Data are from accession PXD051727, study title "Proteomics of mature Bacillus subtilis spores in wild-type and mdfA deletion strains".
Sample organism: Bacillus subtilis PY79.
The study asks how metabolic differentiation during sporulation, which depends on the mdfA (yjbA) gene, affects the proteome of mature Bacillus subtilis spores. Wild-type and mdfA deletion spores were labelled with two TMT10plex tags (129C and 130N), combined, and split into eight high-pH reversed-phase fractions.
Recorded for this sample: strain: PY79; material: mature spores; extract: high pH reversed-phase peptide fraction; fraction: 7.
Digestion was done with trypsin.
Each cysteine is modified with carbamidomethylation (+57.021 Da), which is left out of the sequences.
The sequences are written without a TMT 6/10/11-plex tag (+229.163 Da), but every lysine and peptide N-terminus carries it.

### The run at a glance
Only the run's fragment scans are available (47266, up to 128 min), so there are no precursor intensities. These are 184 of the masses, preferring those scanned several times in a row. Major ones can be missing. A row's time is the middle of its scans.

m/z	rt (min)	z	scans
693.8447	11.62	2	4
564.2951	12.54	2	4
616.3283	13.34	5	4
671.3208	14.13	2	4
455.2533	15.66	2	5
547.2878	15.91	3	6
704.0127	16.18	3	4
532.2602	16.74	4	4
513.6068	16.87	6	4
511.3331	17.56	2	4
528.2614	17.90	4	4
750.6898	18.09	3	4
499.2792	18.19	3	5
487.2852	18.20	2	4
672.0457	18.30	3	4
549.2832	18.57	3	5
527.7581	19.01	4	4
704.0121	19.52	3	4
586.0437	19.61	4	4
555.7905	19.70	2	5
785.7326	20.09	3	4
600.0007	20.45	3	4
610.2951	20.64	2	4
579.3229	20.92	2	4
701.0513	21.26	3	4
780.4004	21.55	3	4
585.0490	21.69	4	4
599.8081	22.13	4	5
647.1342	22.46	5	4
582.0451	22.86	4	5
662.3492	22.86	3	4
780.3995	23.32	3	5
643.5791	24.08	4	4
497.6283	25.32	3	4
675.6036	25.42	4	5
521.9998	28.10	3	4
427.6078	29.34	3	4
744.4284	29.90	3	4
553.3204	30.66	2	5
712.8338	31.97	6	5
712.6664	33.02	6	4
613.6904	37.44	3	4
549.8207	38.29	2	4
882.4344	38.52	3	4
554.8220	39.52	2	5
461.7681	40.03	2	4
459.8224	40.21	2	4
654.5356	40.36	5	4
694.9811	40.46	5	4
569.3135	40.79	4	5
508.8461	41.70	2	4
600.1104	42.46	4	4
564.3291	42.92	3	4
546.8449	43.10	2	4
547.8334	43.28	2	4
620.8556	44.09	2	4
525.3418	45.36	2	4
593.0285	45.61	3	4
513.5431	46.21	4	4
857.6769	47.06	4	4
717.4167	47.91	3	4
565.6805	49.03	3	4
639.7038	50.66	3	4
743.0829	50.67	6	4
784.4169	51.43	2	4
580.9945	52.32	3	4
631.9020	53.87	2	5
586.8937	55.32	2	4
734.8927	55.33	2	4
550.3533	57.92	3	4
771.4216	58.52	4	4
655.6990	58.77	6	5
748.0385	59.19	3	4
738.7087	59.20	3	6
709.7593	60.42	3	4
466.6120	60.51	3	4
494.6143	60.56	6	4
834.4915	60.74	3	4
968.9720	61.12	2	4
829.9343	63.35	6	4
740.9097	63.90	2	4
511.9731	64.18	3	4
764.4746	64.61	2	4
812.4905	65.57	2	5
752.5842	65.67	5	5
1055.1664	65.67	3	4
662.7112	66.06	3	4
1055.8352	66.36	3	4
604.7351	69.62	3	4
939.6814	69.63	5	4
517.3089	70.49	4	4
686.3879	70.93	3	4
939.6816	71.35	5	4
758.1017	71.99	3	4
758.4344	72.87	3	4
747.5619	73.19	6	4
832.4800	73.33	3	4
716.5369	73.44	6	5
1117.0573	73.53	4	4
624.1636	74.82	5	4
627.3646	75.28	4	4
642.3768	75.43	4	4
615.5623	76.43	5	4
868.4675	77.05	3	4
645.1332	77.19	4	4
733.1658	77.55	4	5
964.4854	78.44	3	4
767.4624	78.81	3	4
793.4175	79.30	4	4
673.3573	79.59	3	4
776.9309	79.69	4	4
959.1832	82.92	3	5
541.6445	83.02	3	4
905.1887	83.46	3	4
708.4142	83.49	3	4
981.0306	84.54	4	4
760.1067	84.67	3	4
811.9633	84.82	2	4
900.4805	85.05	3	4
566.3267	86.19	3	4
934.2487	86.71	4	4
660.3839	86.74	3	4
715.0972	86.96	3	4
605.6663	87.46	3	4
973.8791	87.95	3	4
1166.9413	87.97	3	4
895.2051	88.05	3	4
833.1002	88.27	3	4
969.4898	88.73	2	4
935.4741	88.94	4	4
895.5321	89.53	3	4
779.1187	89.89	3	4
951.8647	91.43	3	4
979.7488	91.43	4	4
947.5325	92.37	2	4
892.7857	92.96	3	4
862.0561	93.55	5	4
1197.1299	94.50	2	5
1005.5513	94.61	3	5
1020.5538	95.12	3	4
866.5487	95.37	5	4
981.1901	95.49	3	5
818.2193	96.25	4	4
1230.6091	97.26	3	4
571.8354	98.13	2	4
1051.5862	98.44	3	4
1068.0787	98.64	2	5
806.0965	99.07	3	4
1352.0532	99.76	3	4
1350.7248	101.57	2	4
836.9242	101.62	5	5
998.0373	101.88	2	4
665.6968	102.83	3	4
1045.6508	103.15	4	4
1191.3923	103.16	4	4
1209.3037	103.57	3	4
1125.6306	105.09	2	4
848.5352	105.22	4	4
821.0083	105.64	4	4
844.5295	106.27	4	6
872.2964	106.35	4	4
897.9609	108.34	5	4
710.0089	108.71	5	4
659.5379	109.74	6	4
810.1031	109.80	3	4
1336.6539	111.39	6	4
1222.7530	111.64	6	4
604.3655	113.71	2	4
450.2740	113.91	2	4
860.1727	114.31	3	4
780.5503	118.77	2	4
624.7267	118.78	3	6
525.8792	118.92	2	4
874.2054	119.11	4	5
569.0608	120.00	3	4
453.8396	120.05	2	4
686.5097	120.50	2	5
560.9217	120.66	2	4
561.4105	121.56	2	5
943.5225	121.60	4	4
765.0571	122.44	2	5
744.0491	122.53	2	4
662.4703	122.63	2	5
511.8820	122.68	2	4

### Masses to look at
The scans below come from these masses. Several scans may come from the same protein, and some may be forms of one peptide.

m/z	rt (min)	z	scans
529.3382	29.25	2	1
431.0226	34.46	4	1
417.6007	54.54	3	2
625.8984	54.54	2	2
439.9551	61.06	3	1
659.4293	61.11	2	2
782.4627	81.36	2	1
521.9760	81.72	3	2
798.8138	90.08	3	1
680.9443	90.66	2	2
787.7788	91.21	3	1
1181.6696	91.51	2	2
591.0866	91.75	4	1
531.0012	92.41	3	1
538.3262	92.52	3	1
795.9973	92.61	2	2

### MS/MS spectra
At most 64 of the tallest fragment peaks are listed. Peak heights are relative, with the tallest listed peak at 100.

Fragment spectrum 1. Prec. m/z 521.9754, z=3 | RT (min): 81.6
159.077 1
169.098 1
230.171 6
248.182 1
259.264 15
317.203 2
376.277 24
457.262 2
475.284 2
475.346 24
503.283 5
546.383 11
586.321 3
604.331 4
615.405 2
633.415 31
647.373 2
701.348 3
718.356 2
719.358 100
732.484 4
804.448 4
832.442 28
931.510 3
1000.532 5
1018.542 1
Sequence: SWTDIVSAVK (confidence 99%)
Assigned peaks:
y1	376.277
y2	475.346
y3	546.383
y4	633.415
y5	732.484
b1	317.203
b2	503.283
b3	604.331
b4	719.358
b5	832.442
b6	931.510
b7	1018.542
y4-H2O	615.405
b3-H2O	586.321
b4-H2O	701.348
b7-H2O	1000.532
a2	475.284
a5	804.448
internal SA	159.077
tag ion	230.171

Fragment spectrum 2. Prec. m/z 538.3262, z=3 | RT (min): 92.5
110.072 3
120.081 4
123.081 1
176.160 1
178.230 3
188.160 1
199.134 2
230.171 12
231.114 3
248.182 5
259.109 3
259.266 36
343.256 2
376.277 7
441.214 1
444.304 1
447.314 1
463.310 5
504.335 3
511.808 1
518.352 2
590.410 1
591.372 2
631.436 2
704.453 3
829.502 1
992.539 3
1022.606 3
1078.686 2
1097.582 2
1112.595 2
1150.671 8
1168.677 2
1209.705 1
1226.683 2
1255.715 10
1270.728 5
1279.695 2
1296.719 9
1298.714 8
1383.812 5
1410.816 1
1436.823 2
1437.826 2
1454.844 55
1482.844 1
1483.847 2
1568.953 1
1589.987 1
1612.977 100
Sequence: LTFPIVLDSK plus a sodium ion in place of a proton (+21.982 Da), site not determined (confidence 40%); alternatively something unlisted (confidence 60%)
Assigned peaks:
y1	376.277
y2	463.310
y7	1022.606
y7²⁺	511.808
y9	1270.728
b1	343.256
b2	444.304
b3	591.372
b8	1150.671
parent	1612.977
imm(F)	120.081
tag ion	230.171

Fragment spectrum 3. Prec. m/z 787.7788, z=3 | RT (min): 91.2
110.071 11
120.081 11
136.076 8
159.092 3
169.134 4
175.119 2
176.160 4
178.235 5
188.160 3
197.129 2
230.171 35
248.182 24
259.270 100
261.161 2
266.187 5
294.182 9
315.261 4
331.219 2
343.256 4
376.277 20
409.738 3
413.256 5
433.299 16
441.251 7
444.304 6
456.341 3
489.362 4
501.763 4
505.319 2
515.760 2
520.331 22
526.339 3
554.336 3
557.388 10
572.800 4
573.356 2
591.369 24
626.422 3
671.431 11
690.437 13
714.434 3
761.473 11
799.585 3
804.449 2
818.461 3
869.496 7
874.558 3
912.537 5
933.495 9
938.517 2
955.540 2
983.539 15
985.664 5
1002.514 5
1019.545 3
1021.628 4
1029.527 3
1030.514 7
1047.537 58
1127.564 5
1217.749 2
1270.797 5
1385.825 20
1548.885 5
Sequence: TLLNM[Oxidation]DNPPVFLAVASGK (confidence 99%)
Assigned peaks:
y1	376.277
y2	433.299
y3	520.331
y4	591.369
y5	690.437
y6	761.473
y7	874.558
y8	1021.628
y10	1217.749
b1	331.219
b2	444.304
b3	557.388
b4	671.431
b5	818.461
b6	933.495
b7	1047.537
y4-H2O	573.356
b6-CH4SO	869.496
b7-CH4SO	983.539
b7-H2O	1029.527
b7-NH3	1030.514
b8-NH3	1127.564
a7	1019.545
internal PV-CO	169.134
internal PV	197.129
internal FL	261.161
internal PPV	294.182
internal PPVF	441.251
internal PPVFL	554.336
imm(F)	120.081
tag ion	230.171

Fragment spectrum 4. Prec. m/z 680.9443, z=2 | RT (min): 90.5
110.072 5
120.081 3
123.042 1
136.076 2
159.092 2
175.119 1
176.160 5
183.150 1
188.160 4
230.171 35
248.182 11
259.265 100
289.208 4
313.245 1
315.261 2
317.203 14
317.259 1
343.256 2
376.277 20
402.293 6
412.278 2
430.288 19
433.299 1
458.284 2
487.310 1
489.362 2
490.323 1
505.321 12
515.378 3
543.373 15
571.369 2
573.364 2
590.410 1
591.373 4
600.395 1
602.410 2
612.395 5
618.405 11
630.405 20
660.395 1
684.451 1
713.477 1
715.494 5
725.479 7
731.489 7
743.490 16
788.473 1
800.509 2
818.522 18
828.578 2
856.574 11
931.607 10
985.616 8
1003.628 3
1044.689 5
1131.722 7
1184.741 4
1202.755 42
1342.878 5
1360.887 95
Sequence: SLLSLIEK (confidence 99%)
Assigned peaks:
y1	376.277
y2	505.321
y3	618.405
y4	731.489
y5	818.522
y6	931.607
y7	1044.689
b1	317.203
b2	430.288
b3	543.373
b4	630.405
b5	743.490
b6	856.574
b7	985.616
y2-H2O	487.310
y3-H2O	600.395
y4-H2O	713.477
y5-H2O	800.509
b2-H2O	412.278
b4-H2O	612.395
b5-H2O	725.479
a1	289.208
a2	402.293
a3	515.378
a4	602.410
a5	715.494
a6	828.578
parent	1360.887
tag ion	230.171

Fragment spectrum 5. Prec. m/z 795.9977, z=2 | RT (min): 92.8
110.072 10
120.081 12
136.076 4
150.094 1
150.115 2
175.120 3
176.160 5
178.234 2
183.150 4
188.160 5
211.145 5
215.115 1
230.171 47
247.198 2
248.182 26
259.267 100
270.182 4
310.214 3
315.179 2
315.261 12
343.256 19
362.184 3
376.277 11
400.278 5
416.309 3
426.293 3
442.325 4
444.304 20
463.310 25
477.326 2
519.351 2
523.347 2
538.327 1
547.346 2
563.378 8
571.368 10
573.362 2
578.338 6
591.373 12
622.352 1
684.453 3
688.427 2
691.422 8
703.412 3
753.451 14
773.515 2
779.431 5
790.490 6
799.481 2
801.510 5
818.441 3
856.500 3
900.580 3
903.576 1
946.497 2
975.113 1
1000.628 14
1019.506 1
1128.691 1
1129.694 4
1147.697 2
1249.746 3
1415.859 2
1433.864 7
Sequence: LTFPIVLDSK (confidence 99%)
Assigned peaks:
y1	376.277
y2	463.310
y3	578.338
y4	691.422
y5	790.490
y6	903.576
y7	1000.628
y8	1147.697
b1	343.256
b2	444.304
b3	591.373
b4	688.427
b5	801.510
b6	900.580
b8	1128.691
y8-H2O	1129.694
b2-H2O	426.293
b3-H2O	573.362
a1	315.261
a2	416.309
a3	563.378
a5	773.515
internal PIV	310.214
internal PIVLD	538.327
imm(F)	120.081
tag ion	230.171

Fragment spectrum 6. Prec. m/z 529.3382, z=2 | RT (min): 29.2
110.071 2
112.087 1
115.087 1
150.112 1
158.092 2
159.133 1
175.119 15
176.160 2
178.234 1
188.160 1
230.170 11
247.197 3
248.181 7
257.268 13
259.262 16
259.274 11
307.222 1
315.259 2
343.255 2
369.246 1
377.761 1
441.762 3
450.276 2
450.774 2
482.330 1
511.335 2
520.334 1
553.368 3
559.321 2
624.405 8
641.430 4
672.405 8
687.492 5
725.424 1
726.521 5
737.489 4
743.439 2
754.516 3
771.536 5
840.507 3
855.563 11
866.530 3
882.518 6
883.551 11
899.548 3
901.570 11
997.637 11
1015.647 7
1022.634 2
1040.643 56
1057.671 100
Sequence: RIAALER (confidence 99%)
Assigned peaks:
y1	175.119
y5	559.321
y6	672.405
b4	641.430
b5	754.516
b5²⁺	377.761
b6	883.551
y1-NH3	158.092
b2-NH3	482.330
b3-NH3	553.368
b4-NH3	624.405
b5-NH3	737.489
b5-NH3²⁺	369.246
b6-NH3	866.530
a5	726.521
a6	855.563
parent-H2O²⁺	520.334
parent	1057.671
imm(R-NH3)	112.087
tag ion	230.170

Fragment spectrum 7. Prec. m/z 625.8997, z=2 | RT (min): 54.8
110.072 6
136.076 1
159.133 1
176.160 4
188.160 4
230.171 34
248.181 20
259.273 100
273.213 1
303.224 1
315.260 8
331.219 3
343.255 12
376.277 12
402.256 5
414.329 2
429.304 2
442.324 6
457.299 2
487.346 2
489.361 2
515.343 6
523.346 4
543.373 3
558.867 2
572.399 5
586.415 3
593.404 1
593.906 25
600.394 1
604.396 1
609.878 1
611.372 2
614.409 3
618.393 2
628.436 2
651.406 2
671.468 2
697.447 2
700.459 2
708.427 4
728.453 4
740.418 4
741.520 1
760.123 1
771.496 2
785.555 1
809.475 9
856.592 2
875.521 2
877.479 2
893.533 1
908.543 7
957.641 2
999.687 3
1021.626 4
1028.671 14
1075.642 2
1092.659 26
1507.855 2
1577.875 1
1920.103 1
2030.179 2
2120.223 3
Sequence: LVTGQFK (confidence 99%)
Assigned peaks:
y1	376.277
y2	523.346
y3	651.406
y4	708.427
y5	809.475
y6	908.543
b1	343.255
b2	442.324
b3	543.373
b4	600.394
b5	728.453
b6	875.521
a1	315.260
a2	414.329
a4	572.399
a5	700.459
tag ion	230.171

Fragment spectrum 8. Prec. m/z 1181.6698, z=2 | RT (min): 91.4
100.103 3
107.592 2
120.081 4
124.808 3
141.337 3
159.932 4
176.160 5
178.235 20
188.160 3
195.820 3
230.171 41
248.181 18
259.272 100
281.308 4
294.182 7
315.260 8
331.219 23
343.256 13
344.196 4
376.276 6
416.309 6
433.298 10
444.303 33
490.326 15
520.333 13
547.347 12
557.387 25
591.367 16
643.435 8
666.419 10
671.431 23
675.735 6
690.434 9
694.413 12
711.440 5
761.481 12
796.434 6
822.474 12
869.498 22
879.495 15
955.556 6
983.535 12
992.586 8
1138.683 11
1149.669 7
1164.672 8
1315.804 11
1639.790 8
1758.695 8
Sequence: TLLNM[Oxidation]DNPPVFLAVASGK selected as M+1 (confidence 95%)
Assigned peaks:
y1	376.276
y2	433.298
y3	520.333
y4	591.367
y5	690.434
y6	761.481
b1	331.219
b2	444.303
b3	557.387
b4	671.431
b6-CH4SO	869.498
b7-CH4SO	983.535
a2	416.309
a4	643.435
internal PPV	294.182
internal PVF	344.196
imm(F)	120.081
tag ion	230.171

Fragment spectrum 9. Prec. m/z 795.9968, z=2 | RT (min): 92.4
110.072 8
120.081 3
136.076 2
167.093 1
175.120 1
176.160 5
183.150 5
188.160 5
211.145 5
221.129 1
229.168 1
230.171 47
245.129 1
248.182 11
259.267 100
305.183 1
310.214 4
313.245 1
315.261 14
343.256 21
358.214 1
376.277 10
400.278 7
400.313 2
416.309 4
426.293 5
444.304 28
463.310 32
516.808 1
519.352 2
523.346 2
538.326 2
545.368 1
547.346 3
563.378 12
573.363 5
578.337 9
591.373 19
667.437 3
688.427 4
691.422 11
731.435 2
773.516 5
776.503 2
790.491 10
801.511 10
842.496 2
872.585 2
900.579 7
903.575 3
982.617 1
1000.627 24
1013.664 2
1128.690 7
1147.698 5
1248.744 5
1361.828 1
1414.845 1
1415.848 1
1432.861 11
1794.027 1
Same precursor as scan 5 and at about the same time. Recurring here: that scan's y1, y2, y3, y4, y5, y6, y7 and y8.
Sequence: LTFPIVLDSK (confidence 99%)
Assigned peaks:
y1	376.277
y2	463.310
y3	578.337
y4	691.422
y5	790.491
y6	903.575
y7	1000.627
y8	1147.698
y9	1248.744
b1	343.256
b2	444.304
b3	591.373
b4	688.427
b5	801.511
b6	900.579
b7	1013.664
b8	1128.690
y7-H2O	982.617
b2-H2O	426.293
b3-H2O	573.363
a1	315.261
a2	416.309
a3	563.378
a5	773.516
a6	872.585
internal PI-CO	183.150
internal PI	211.145
internal FP	245.129
internal PIV	310.214
internal FPI	358.214
internal PIVLD	538.326
imm(F)	120.081
tag ion	230.171

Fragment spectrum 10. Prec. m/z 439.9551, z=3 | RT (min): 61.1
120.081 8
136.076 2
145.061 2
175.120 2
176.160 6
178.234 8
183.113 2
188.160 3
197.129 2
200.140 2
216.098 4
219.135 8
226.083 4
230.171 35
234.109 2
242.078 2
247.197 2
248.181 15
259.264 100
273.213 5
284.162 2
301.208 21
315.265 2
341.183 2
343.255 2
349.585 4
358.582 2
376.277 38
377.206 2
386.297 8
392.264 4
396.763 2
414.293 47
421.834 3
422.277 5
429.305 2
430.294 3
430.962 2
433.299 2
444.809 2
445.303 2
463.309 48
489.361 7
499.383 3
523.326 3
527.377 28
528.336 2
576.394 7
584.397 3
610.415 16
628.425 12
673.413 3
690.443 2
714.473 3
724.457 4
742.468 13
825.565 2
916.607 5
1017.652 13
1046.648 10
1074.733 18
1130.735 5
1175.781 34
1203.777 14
Sequence: AILTNLSK (confidence 99%)
Assigned peaks:
y1	376.277
y2	463.309
y3	576.394
y4	690.443
y7	1017.652
b1	301.208
b2	414.293
b3	527.377
b4	628.425
b5	742.468
y4-NH3	673.413
b4-H2O	610.415
b5-H2O	724.457
a1	273.213
a2	386.297
a3	499.383
a5	714.473
internal TN	216.098
tag ion	230.171

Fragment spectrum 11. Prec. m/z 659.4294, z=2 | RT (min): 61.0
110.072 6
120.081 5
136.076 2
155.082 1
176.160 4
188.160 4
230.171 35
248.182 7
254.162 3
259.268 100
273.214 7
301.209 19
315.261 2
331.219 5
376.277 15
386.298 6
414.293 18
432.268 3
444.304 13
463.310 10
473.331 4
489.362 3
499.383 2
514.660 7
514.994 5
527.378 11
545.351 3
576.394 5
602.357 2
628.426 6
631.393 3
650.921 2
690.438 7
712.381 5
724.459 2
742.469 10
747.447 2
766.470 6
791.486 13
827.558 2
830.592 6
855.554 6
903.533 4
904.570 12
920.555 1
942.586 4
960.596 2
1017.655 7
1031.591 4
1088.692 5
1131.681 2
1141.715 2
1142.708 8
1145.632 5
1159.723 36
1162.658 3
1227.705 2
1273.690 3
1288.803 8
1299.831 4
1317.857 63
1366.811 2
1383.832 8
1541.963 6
Same neutral mass as scan 10, in a different charge state and at about the same time. Recurring here: that scan's b3, b4, b5, y1, y2, y3, y4 and y7.
Sequence: AILTNLSK (confidence 99%)
Assigned peaks:
y1	376.277
y2	463.310
y3	576.394
y4	690.438
y5	791.486
y6	904.570
y7	1017.655
b1	301.209
b2	414.293
b3	527.378
b4	628.426
b5	742.469
b6	855.554
b7	942.586
b5-H2O	724.459
a1	273.214
a2	386.298
a3	499.383
a6	827.558
parent-NH3²⁺	650.921
parent	1317.857
tag ion	230.171

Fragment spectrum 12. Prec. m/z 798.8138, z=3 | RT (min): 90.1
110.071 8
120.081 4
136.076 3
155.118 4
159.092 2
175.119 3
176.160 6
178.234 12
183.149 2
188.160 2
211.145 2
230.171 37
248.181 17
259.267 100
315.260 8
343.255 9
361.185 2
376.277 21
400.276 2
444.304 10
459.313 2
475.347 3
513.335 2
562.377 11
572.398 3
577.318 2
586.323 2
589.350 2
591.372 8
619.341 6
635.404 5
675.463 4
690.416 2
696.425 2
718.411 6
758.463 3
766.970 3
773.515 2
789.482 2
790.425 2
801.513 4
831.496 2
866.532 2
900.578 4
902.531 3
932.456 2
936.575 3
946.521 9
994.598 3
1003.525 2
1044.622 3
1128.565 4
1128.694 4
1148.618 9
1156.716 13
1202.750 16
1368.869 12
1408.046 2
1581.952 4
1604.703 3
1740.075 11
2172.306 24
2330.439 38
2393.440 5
Compared with scan 5, the neutral mass is about 803.44 Da heavier. The peaks in common include that scan's b1, b2, b3, b5, b6, b8 and y1.
Sequence: LTFPIVLDSKGELM[Oxidation]K (confidence 90%)
Assigned peaks:
y1	376.277
y12²⁺	902.531
b1	343.255
b2	444.304
b3	591.372
b5	801.513
b6	900.578
b8	1128.694
b13²⁺	936.575
y2-CH4SO	459.313
y3-CH4SO	572.398
y5-CH4SO	758.463
y7-CH4SO	1202.750
y12-CH4SO	1740.075
a1	315.260
a5	773.515
imm(F)	120.081
tag ion	230.171

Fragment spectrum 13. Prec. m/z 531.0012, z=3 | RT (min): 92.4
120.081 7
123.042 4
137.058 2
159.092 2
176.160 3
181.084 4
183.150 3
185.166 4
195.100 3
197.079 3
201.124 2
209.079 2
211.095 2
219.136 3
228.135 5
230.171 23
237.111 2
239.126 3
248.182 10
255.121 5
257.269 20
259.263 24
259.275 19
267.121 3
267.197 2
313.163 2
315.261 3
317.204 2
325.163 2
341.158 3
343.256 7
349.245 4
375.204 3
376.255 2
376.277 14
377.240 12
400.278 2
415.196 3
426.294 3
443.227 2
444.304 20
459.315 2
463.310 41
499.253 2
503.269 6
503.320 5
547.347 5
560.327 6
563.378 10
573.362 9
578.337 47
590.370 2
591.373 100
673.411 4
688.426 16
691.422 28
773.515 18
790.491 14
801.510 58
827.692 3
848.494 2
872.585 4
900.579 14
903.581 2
The same neutral mass as scan 5, in a different charge state and at about the same time. The peaks in common include that scan's b5, b6, y1, y2, y3, y4, y5 and y6.
Sequence: LTFPIVLDSK (confidence 99%)
Assigned peaks:
y1	376.277
y2	463.310
y3	578.337
y4	691.422
y5	790.491
y6	903.581
b1	343.256
b2	444.304
b3	591.373
b4	688.426
b5	801.510
b6	900.579
y3-H2O	560.327
y4-H2O	673.411
b2-H2O	426.294
b3-H2O	573.362
a1	315.261
a3	563.378
a5	773.515
a6	872.585
imm(F)	120.081
tag ion	230.171

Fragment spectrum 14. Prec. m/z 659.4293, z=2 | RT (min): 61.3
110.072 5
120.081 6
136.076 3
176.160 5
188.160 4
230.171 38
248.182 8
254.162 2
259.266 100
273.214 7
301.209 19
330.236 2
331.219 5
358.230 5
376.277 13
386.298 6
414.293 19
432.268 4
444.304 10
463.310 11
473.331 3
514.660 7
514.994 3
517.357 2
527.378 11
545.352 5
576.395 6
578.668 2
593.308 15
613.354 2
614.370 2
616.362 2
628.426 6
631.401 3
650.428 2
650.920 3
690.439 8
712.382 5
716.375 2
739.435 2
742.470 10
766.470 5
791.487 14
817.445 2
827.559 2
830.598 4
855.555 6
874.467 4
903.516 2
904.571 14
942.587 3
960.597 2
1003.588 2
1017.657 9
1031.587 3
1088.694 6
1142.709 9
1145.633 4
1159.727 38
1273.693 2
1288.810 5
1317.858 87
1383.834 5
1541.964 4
The same precursor as scan 11 and at about the same time. Shared peaks include scan 11's b7, y1, y2, y3, y4, y5, y6 and y7.
Sequence: AILTNLSK (confidence 99%)
Assigned peaks:
y1	376.277
y2	463.310
y3	576.395
y4	690.439
y5	791.487
y6	904.571
y7	1017.657
b1	301.209
b2	414.293
b3	527.378
b4	628.426
b5	742.470
b6	855.555
b7	942.587
a1	273.214
a2	386.298
a6	827.559
parent-H2O²⁺	650.428
parent-NH3²⁺	650.920
parent	1317.858
tag ion	230.171

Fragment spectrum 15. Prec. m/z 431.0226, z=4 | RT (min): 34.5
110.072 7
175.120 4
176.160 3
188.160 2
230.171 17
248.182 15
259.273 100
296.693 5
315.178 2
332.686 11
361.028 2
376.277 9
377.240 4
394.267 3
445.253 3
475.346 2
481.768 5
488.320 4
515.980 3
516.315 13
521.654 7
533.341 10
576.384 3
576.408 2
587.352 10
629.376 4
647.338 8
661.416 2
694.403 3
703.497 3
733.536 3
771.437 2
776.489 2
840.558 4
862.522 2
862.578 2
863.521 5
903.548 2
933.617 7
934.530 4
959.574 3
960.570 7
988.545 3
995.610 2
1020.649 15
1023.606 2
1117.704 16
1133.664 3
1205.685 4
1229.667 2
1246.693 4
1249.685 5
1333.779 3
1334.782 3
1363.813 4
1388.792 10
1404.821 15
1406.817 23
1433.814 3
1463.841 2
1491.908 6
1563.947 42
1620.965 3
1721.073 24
Sequence: FRAPSAEKK (confidence 99%)
Assigned peaks:
y1	376.277
y2	733.536
y3	862.578
y4	933.617
y5	1020.649
y6	1117.704
b1	377.240
b2	533.341
b7	988.545
b2-NH3	516.315
b3-NH3	587.352
b5-NH3	771.437
a3	576.384
parent	1721.073
tag ion	230.171

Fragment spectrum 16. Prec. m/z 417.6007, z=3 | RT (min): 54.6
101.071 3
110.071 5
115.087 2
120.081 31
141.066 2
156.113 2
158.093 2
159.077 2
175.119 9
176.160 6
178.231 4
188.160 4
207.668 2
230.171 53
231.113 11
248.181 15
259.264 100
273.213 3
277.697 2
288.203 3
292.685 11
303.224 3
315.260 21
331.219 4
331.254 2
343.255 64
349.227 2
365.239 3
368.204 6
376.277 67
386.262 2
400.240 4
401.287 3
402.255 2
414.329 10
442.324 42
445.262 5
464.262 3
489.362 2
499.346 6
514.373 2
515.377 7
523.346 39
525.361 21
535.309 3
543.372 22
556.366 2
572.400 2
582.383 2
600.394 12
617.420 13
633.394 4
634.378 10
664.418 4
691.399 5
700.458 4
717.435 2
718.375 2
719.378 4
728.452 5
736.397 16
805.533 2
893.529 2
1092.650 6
The same neutral mass as scan 7, at another charge and at about the same time. Recurring here: scan 7's b1, b2, b3, b4, b5, y1 and y2.
Sequence: LVTGQFK (confidence 99%)
Assigned peaks:
y1	376.277
y2	523.346
b1	343.255
b2	442.324
b3	543.372
b4	600.394
b5	728.452
y3-H2O	633.394
y3-NH3	634.378
y4-NH3	691.399
b3-H2O	525.361
b4-H2O	582.383
a1	315.260
a2	414.329
a3	515.377
a4	572.400
a5	700.458
internal TG-H2O	141.066
internal TG	159.077
imm(Q)	101.071
imm(F)	120.081
tag ion	230.171

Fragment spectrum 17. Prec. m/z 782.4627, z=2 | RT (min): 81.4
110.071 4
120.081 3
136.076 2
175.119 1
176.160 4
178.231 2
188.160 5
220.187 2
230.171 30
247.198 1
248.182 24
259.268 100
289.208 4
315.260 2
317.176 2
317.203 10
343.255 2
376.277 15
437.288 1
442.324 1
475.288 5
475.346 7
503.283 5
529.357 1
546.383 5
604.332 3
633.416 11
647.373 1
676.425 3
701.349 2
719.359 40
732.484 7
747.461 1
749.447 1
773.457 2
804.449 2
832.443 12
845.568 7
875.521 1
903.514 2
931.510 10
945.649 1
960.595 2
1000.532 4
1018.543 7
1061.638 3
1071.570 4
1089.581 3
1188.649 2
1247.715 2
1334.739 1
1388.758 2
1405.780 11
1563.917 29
The same neutral mass as scan 1, in a different charge state and at about the same time. Shared peaks include scan 1's b5, b6, b7, y1, y2, y3, y4 and y5.
Sequence: SWTDIVSAVK (confidence 99%)
Assigned peaks:
y1	376.277
y2	475.346
y3	546.383
y4	633.416
y5	732.484
y6	845.568
y7	960.595
y8	1061.638
y9	1247.715
b1	317.203
b2	503.283
b3	604.332
b4	719.359
b5	832.443
b6	931.510
b7	1018.543
b8	1089.581
b9	1188.649
y3-NH3	529.357
b4-H2O	701.349
b7-H2O	1000.532
b8-H2O	1071.570
a1	289.208
a2	475.288
a5	804.449
a6	903.514
parent-H2O²⁺	773.457
parent	1563.917
tag ion	230.171

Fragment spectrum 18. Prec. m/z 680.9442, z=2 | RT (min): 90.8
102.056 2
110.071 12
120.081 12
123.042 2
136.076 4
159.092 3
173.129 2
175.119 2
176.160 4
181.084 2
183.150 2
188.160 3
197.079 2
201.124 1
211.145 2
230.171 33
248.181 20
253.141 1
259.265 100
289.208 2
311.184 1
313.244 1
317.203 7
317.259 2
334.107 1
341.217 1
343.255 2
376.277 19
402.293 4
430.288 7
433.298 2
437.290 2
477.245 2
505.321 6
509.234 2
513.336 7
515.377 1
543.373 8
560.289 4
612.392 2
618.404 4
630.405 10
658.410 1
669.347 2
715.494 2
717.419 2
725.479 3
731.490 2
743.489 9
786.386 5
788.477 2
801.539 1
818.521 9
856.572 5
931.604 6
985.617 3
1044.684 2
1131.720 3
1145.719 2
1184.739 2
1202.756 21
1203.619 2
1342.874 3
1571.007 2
Same precursor as scan 4 and at about the same time. Recurring here: that scan's b7, y1, y2, y3, y4, y5, y6 and y7.
Sequence: SLLSLIEK (confidence 99%)
Assigned peaks:
y1	376.277
y2	505.321
y3	618.404
y4	731.490
y5	818.521
y6	931.604
y7	1044.684
b1	317.203
b2	430.288
b3	543.373
b4	630.405
b5	743.489
b6	856.572
b7	985.617
b4-H2O	612.392
b5-H2O	725.479
a1	289.208
a2	402.293
a3	515.377
a5	715.494
imm(E)	102.056
tag ion	230.171

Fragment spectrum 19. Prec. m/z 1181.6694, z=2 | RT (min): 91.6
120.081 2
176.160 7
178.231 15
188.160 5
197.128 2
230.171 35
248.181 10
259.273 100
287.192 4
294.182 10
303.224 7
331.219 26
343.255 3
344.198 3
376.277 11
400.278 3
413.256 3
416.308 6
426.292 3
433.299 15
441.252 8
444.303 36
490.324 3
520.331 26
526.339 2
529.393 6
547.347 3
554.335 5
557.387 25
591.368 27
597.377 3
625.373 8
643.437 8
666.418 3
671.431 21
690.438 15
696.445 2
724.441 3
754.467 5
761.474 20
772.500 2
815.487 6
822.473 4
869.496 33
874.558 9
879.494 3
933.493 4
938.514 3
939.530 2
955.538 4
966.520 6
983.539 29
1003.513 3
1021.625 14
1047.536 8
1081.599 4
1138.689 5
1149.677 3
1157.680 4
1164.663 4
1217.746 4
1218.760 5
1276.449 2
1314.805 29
Sequence: TLLNM[Oxidation]DNPPVFLAVASGK selected as M+1 (confidence 99%)
Assigned peaks:
y1	376.277
y2	433.299
y3	520.331
y4	591.368
y5	690.438
y6	761.474
y7	874.558
y8	1021.625
y10	1217.746
y11	1314.805
b1	331.219
b2	444.303
b3	557.387
b4	671.431
b6	933.493
b7	1047.536
b2-H2O	426.292
b5-CH4SO	754.467
b6-CH4SO	869.496
b7-CH4SO	983.539
a1	303.224
a2	416.308
a3	529.393
a4	643.437
internal PV	197.128
internal PPV	294.182
internal PVF	344.198
internal PPVF	441.252
internal PPVFL	554.335
internal PPVFLA	625.373
imm(F)	120.081
tag ion	230.171

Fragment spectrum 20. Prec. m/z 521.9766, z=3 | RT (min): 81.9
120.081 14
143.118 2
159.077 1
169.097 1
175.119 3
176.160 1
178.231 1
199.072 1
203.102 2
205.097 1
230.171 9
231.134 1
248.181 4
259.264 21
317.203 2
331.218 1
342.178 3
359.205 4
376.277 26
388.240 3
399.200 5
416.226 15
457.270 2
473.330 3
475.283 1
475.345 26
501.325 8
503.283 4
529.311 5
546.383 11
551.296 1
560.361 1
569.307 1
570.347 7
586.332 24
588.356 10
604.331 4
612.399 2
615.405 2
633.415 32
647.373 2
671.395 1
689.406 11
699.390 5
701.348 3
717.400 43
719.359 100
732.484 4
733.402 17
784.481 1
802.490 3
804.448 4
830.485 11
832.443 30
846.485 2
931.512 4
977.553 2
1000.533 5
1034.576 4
Same neutral mass as scan 17, at another charge. Recurring here: scan 17's b4, b5, b6, y1, y2, y3, y4 and y5.
Sequence: SWTDIVSAVK (confidence 99%)
Assigned peaks:
y1	376.277
y2	475.345
y3	546.383
y4	633.415
y5	732.484
b1	317.203
b2	503.283
b3	604.331
b4	719.359
b5	832.443
b6	931.512
y4-H2O	615.405
b4-H2O	701.348
b7-H2O	1000.533
a2	475.283
a5	804.448
internal SA	159.077
tag ion	230.171

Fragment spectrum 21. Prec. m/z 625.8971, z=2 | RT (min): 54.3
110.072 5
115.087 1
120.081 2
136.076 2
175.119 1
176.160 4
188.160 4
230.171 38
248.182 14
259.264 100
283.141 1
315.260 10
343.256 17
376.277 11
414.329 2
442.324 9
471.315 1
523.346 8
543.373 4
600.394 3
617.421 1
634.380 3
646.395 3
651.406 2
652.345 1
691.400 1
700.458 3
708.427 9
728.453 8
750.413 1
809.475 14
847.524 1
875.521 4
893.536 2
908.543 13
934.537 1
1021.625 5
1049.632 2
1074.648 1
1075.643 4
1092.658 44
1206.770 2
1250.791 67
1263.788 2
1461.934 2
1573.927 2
The same neutral mass as scan 16, at another charge and at about the same time. The peaks in common include scan 16's b1, b2, b3, b4, b5, y1 and y2.
Sequence: LVTGQFK (confidence 99%)
Assigned peaks:
y1	376.277
y2	523.346
y3	651.406
y4	708.427
y5	809.475
y6	908.543
b1	343.256
b2	442.324
b3	543.373
b4	600.394
b5	728.453
b6	875.521
y3-NH3	634.380
y4-NH3	691.400
a1	315.260
a2	414.329
a5	700.458
a6	847.524
parent	1250.791
imm(F)	120.081
tag ion	230.171

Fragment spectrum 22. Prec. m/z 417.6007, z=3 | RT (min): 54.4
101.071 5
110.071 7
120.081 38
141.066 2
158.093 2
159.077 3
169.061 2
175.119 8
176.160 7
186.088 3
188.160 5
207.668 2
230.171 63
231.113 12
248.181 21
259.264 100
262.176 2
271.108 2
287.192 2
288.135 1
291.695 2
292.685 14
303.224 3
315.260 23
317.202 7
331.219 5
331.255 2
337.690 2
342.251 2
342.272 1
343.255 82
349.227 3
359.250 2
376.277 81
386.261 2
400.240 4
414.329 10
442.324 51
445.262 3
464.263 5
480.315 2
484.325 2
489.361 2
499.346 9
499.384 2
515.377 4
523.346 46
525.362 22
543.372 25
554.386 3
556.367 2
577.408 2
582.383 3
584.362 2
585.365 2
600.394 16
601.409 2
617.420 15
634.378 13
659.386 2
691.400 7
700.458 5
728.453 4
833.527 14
Same precursor as scan 16 and at about the same time. Shared peaks include that scan's b1, b2, b3, b4, b5, y1 and y2.
Sequence: LVTGQFK (confidence 99%)
Assigned peaks:
y1	376.277
y2	523.346
y2²⁺	262.176
b1	343.255
b2	442.324
b3	543.372
b4	600.394
b5	728.453
y1-NH3	359.250
y3-NH3	634.378
y4-NH3	691.400
b3-H2O	525.362
b4-H2O	582.383
a1	315.260
a2	414.329
a3	515.377
a5	700.458
internal TG-H2O	141.066
internal GQ-CO	158.093
internal TG	159.077
internal GQ	186.088
imm(Q)	101.071
imm(F)	120.081
tag ion	230.171

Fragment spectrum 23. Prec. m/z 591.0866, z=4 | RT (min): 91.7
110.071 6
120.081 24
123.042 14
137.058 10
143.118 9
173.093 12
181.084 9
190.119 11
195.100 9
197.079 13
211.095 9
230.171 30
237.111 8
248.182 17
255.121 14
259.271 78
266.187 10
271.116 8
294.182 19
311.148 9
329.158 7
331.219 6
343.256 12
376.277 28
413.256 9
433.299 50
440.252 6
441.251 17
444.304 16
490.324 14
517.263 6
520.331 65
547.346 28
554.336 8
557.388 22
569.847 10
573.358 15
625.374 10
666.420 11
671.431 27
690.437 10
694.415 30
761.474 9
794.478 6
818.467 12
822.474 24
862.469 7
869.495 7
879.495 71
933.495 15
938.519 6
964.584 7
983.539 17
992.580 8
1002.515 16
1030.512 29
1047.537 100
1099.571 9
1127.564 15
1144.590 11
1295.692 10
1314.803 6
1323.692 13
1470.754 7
Same neutral mass as scan 3, in a different charge state. Recurring here: scan 3's b5, b6, b7, y1, y2, y3, y5 and y6.
Sequence: TLLNM[Oxidation]DNPPVFLAVASGK (confidence 99%)
Assigned peaks:
y1	376.277
y2	433.299
y3	520.331
y5	690.437
y6	761.474
y11	1314.803
b1	331.219
b2	444.304
b3	557.388
b4	671.431
b5	818.467
b6	933.495
b7	1047.537
b8	1144.590
y4-H2O	573.358
b6-CH4SO	869.495
b7-CH4SO	983.539
b7-NH3	1030.512
b8-NH3	1127.564
b10-NH3	1323.692
b11-NH3	1470.754
internal PPV	294.182
internal PPVF	441.251
internal PPVFL	554.336
internal PPVFLA	625.374
imm(F)	120.081
tag ion	230.171

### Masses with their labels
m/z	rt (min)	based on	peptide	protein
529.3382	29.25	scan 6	RIAALER	yxeE
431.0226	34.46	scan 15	FRAPSAEKK	salA
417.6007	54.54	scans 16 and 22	LVTGQFK	rasP
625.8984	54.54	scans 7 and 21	LVTGQFK	rasP
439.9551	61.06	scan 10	AILTNLSK	rasP
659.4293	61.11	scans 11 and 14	AILTNLSK	rasP
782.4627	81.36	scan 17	SWTDIVSAVK	rasP
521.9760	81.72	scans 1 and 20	SWTDIVSAVK	rasP
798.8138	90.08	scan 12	LTFPIVLDSKGELM[Oxidation]K	stoA
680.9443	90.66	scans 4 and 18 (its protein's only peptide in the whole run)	SLLSLIEK	hrcA (rests on one peptide)
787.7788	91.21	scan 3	TLLNM[Oxidation]DNPPVFLAVASGK	salA
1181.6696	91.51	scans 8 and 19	TLLNM[Oxidation]DNPPVFLAVASGK selected as M+1	salA
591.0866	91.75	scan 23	TLLNM[Oxidation]DNPPVFLAVASGK	salA
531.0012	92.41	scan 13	LTFPIVLDSK	stoA
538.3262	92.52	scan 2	LTFPIVLDSK + a sodium ion in place of a proton (+21.982 Da) (site open) (only a guess)	stoA, if the peptide is right
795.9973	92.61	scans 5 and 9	LTFPIVLDSK	stoA

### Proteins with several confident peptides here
- Scans 1, 7, 10, 11, 14, 16, 17, 20, 21 and 22: 3 peptides of Regulator of sigma-W protease RasP (rasP, O31754). These scans cover residues 236-245 and 310-324 of its 422 residues.
- Scans 3, 8, 15, 19 and 23: 2 peptides of Iron-sulfur cluster carrier protein (salA, P50863). These scans cover residues 89-115 of its 352 residues.
- Scans 5, 9, 12 and 13: 2 peptides of Sporulation thiol-disulfide oxidoreductase A (stoA, O31687). These scans cover residues 113-127 of its 165 residues. Scan 2 may belong here too.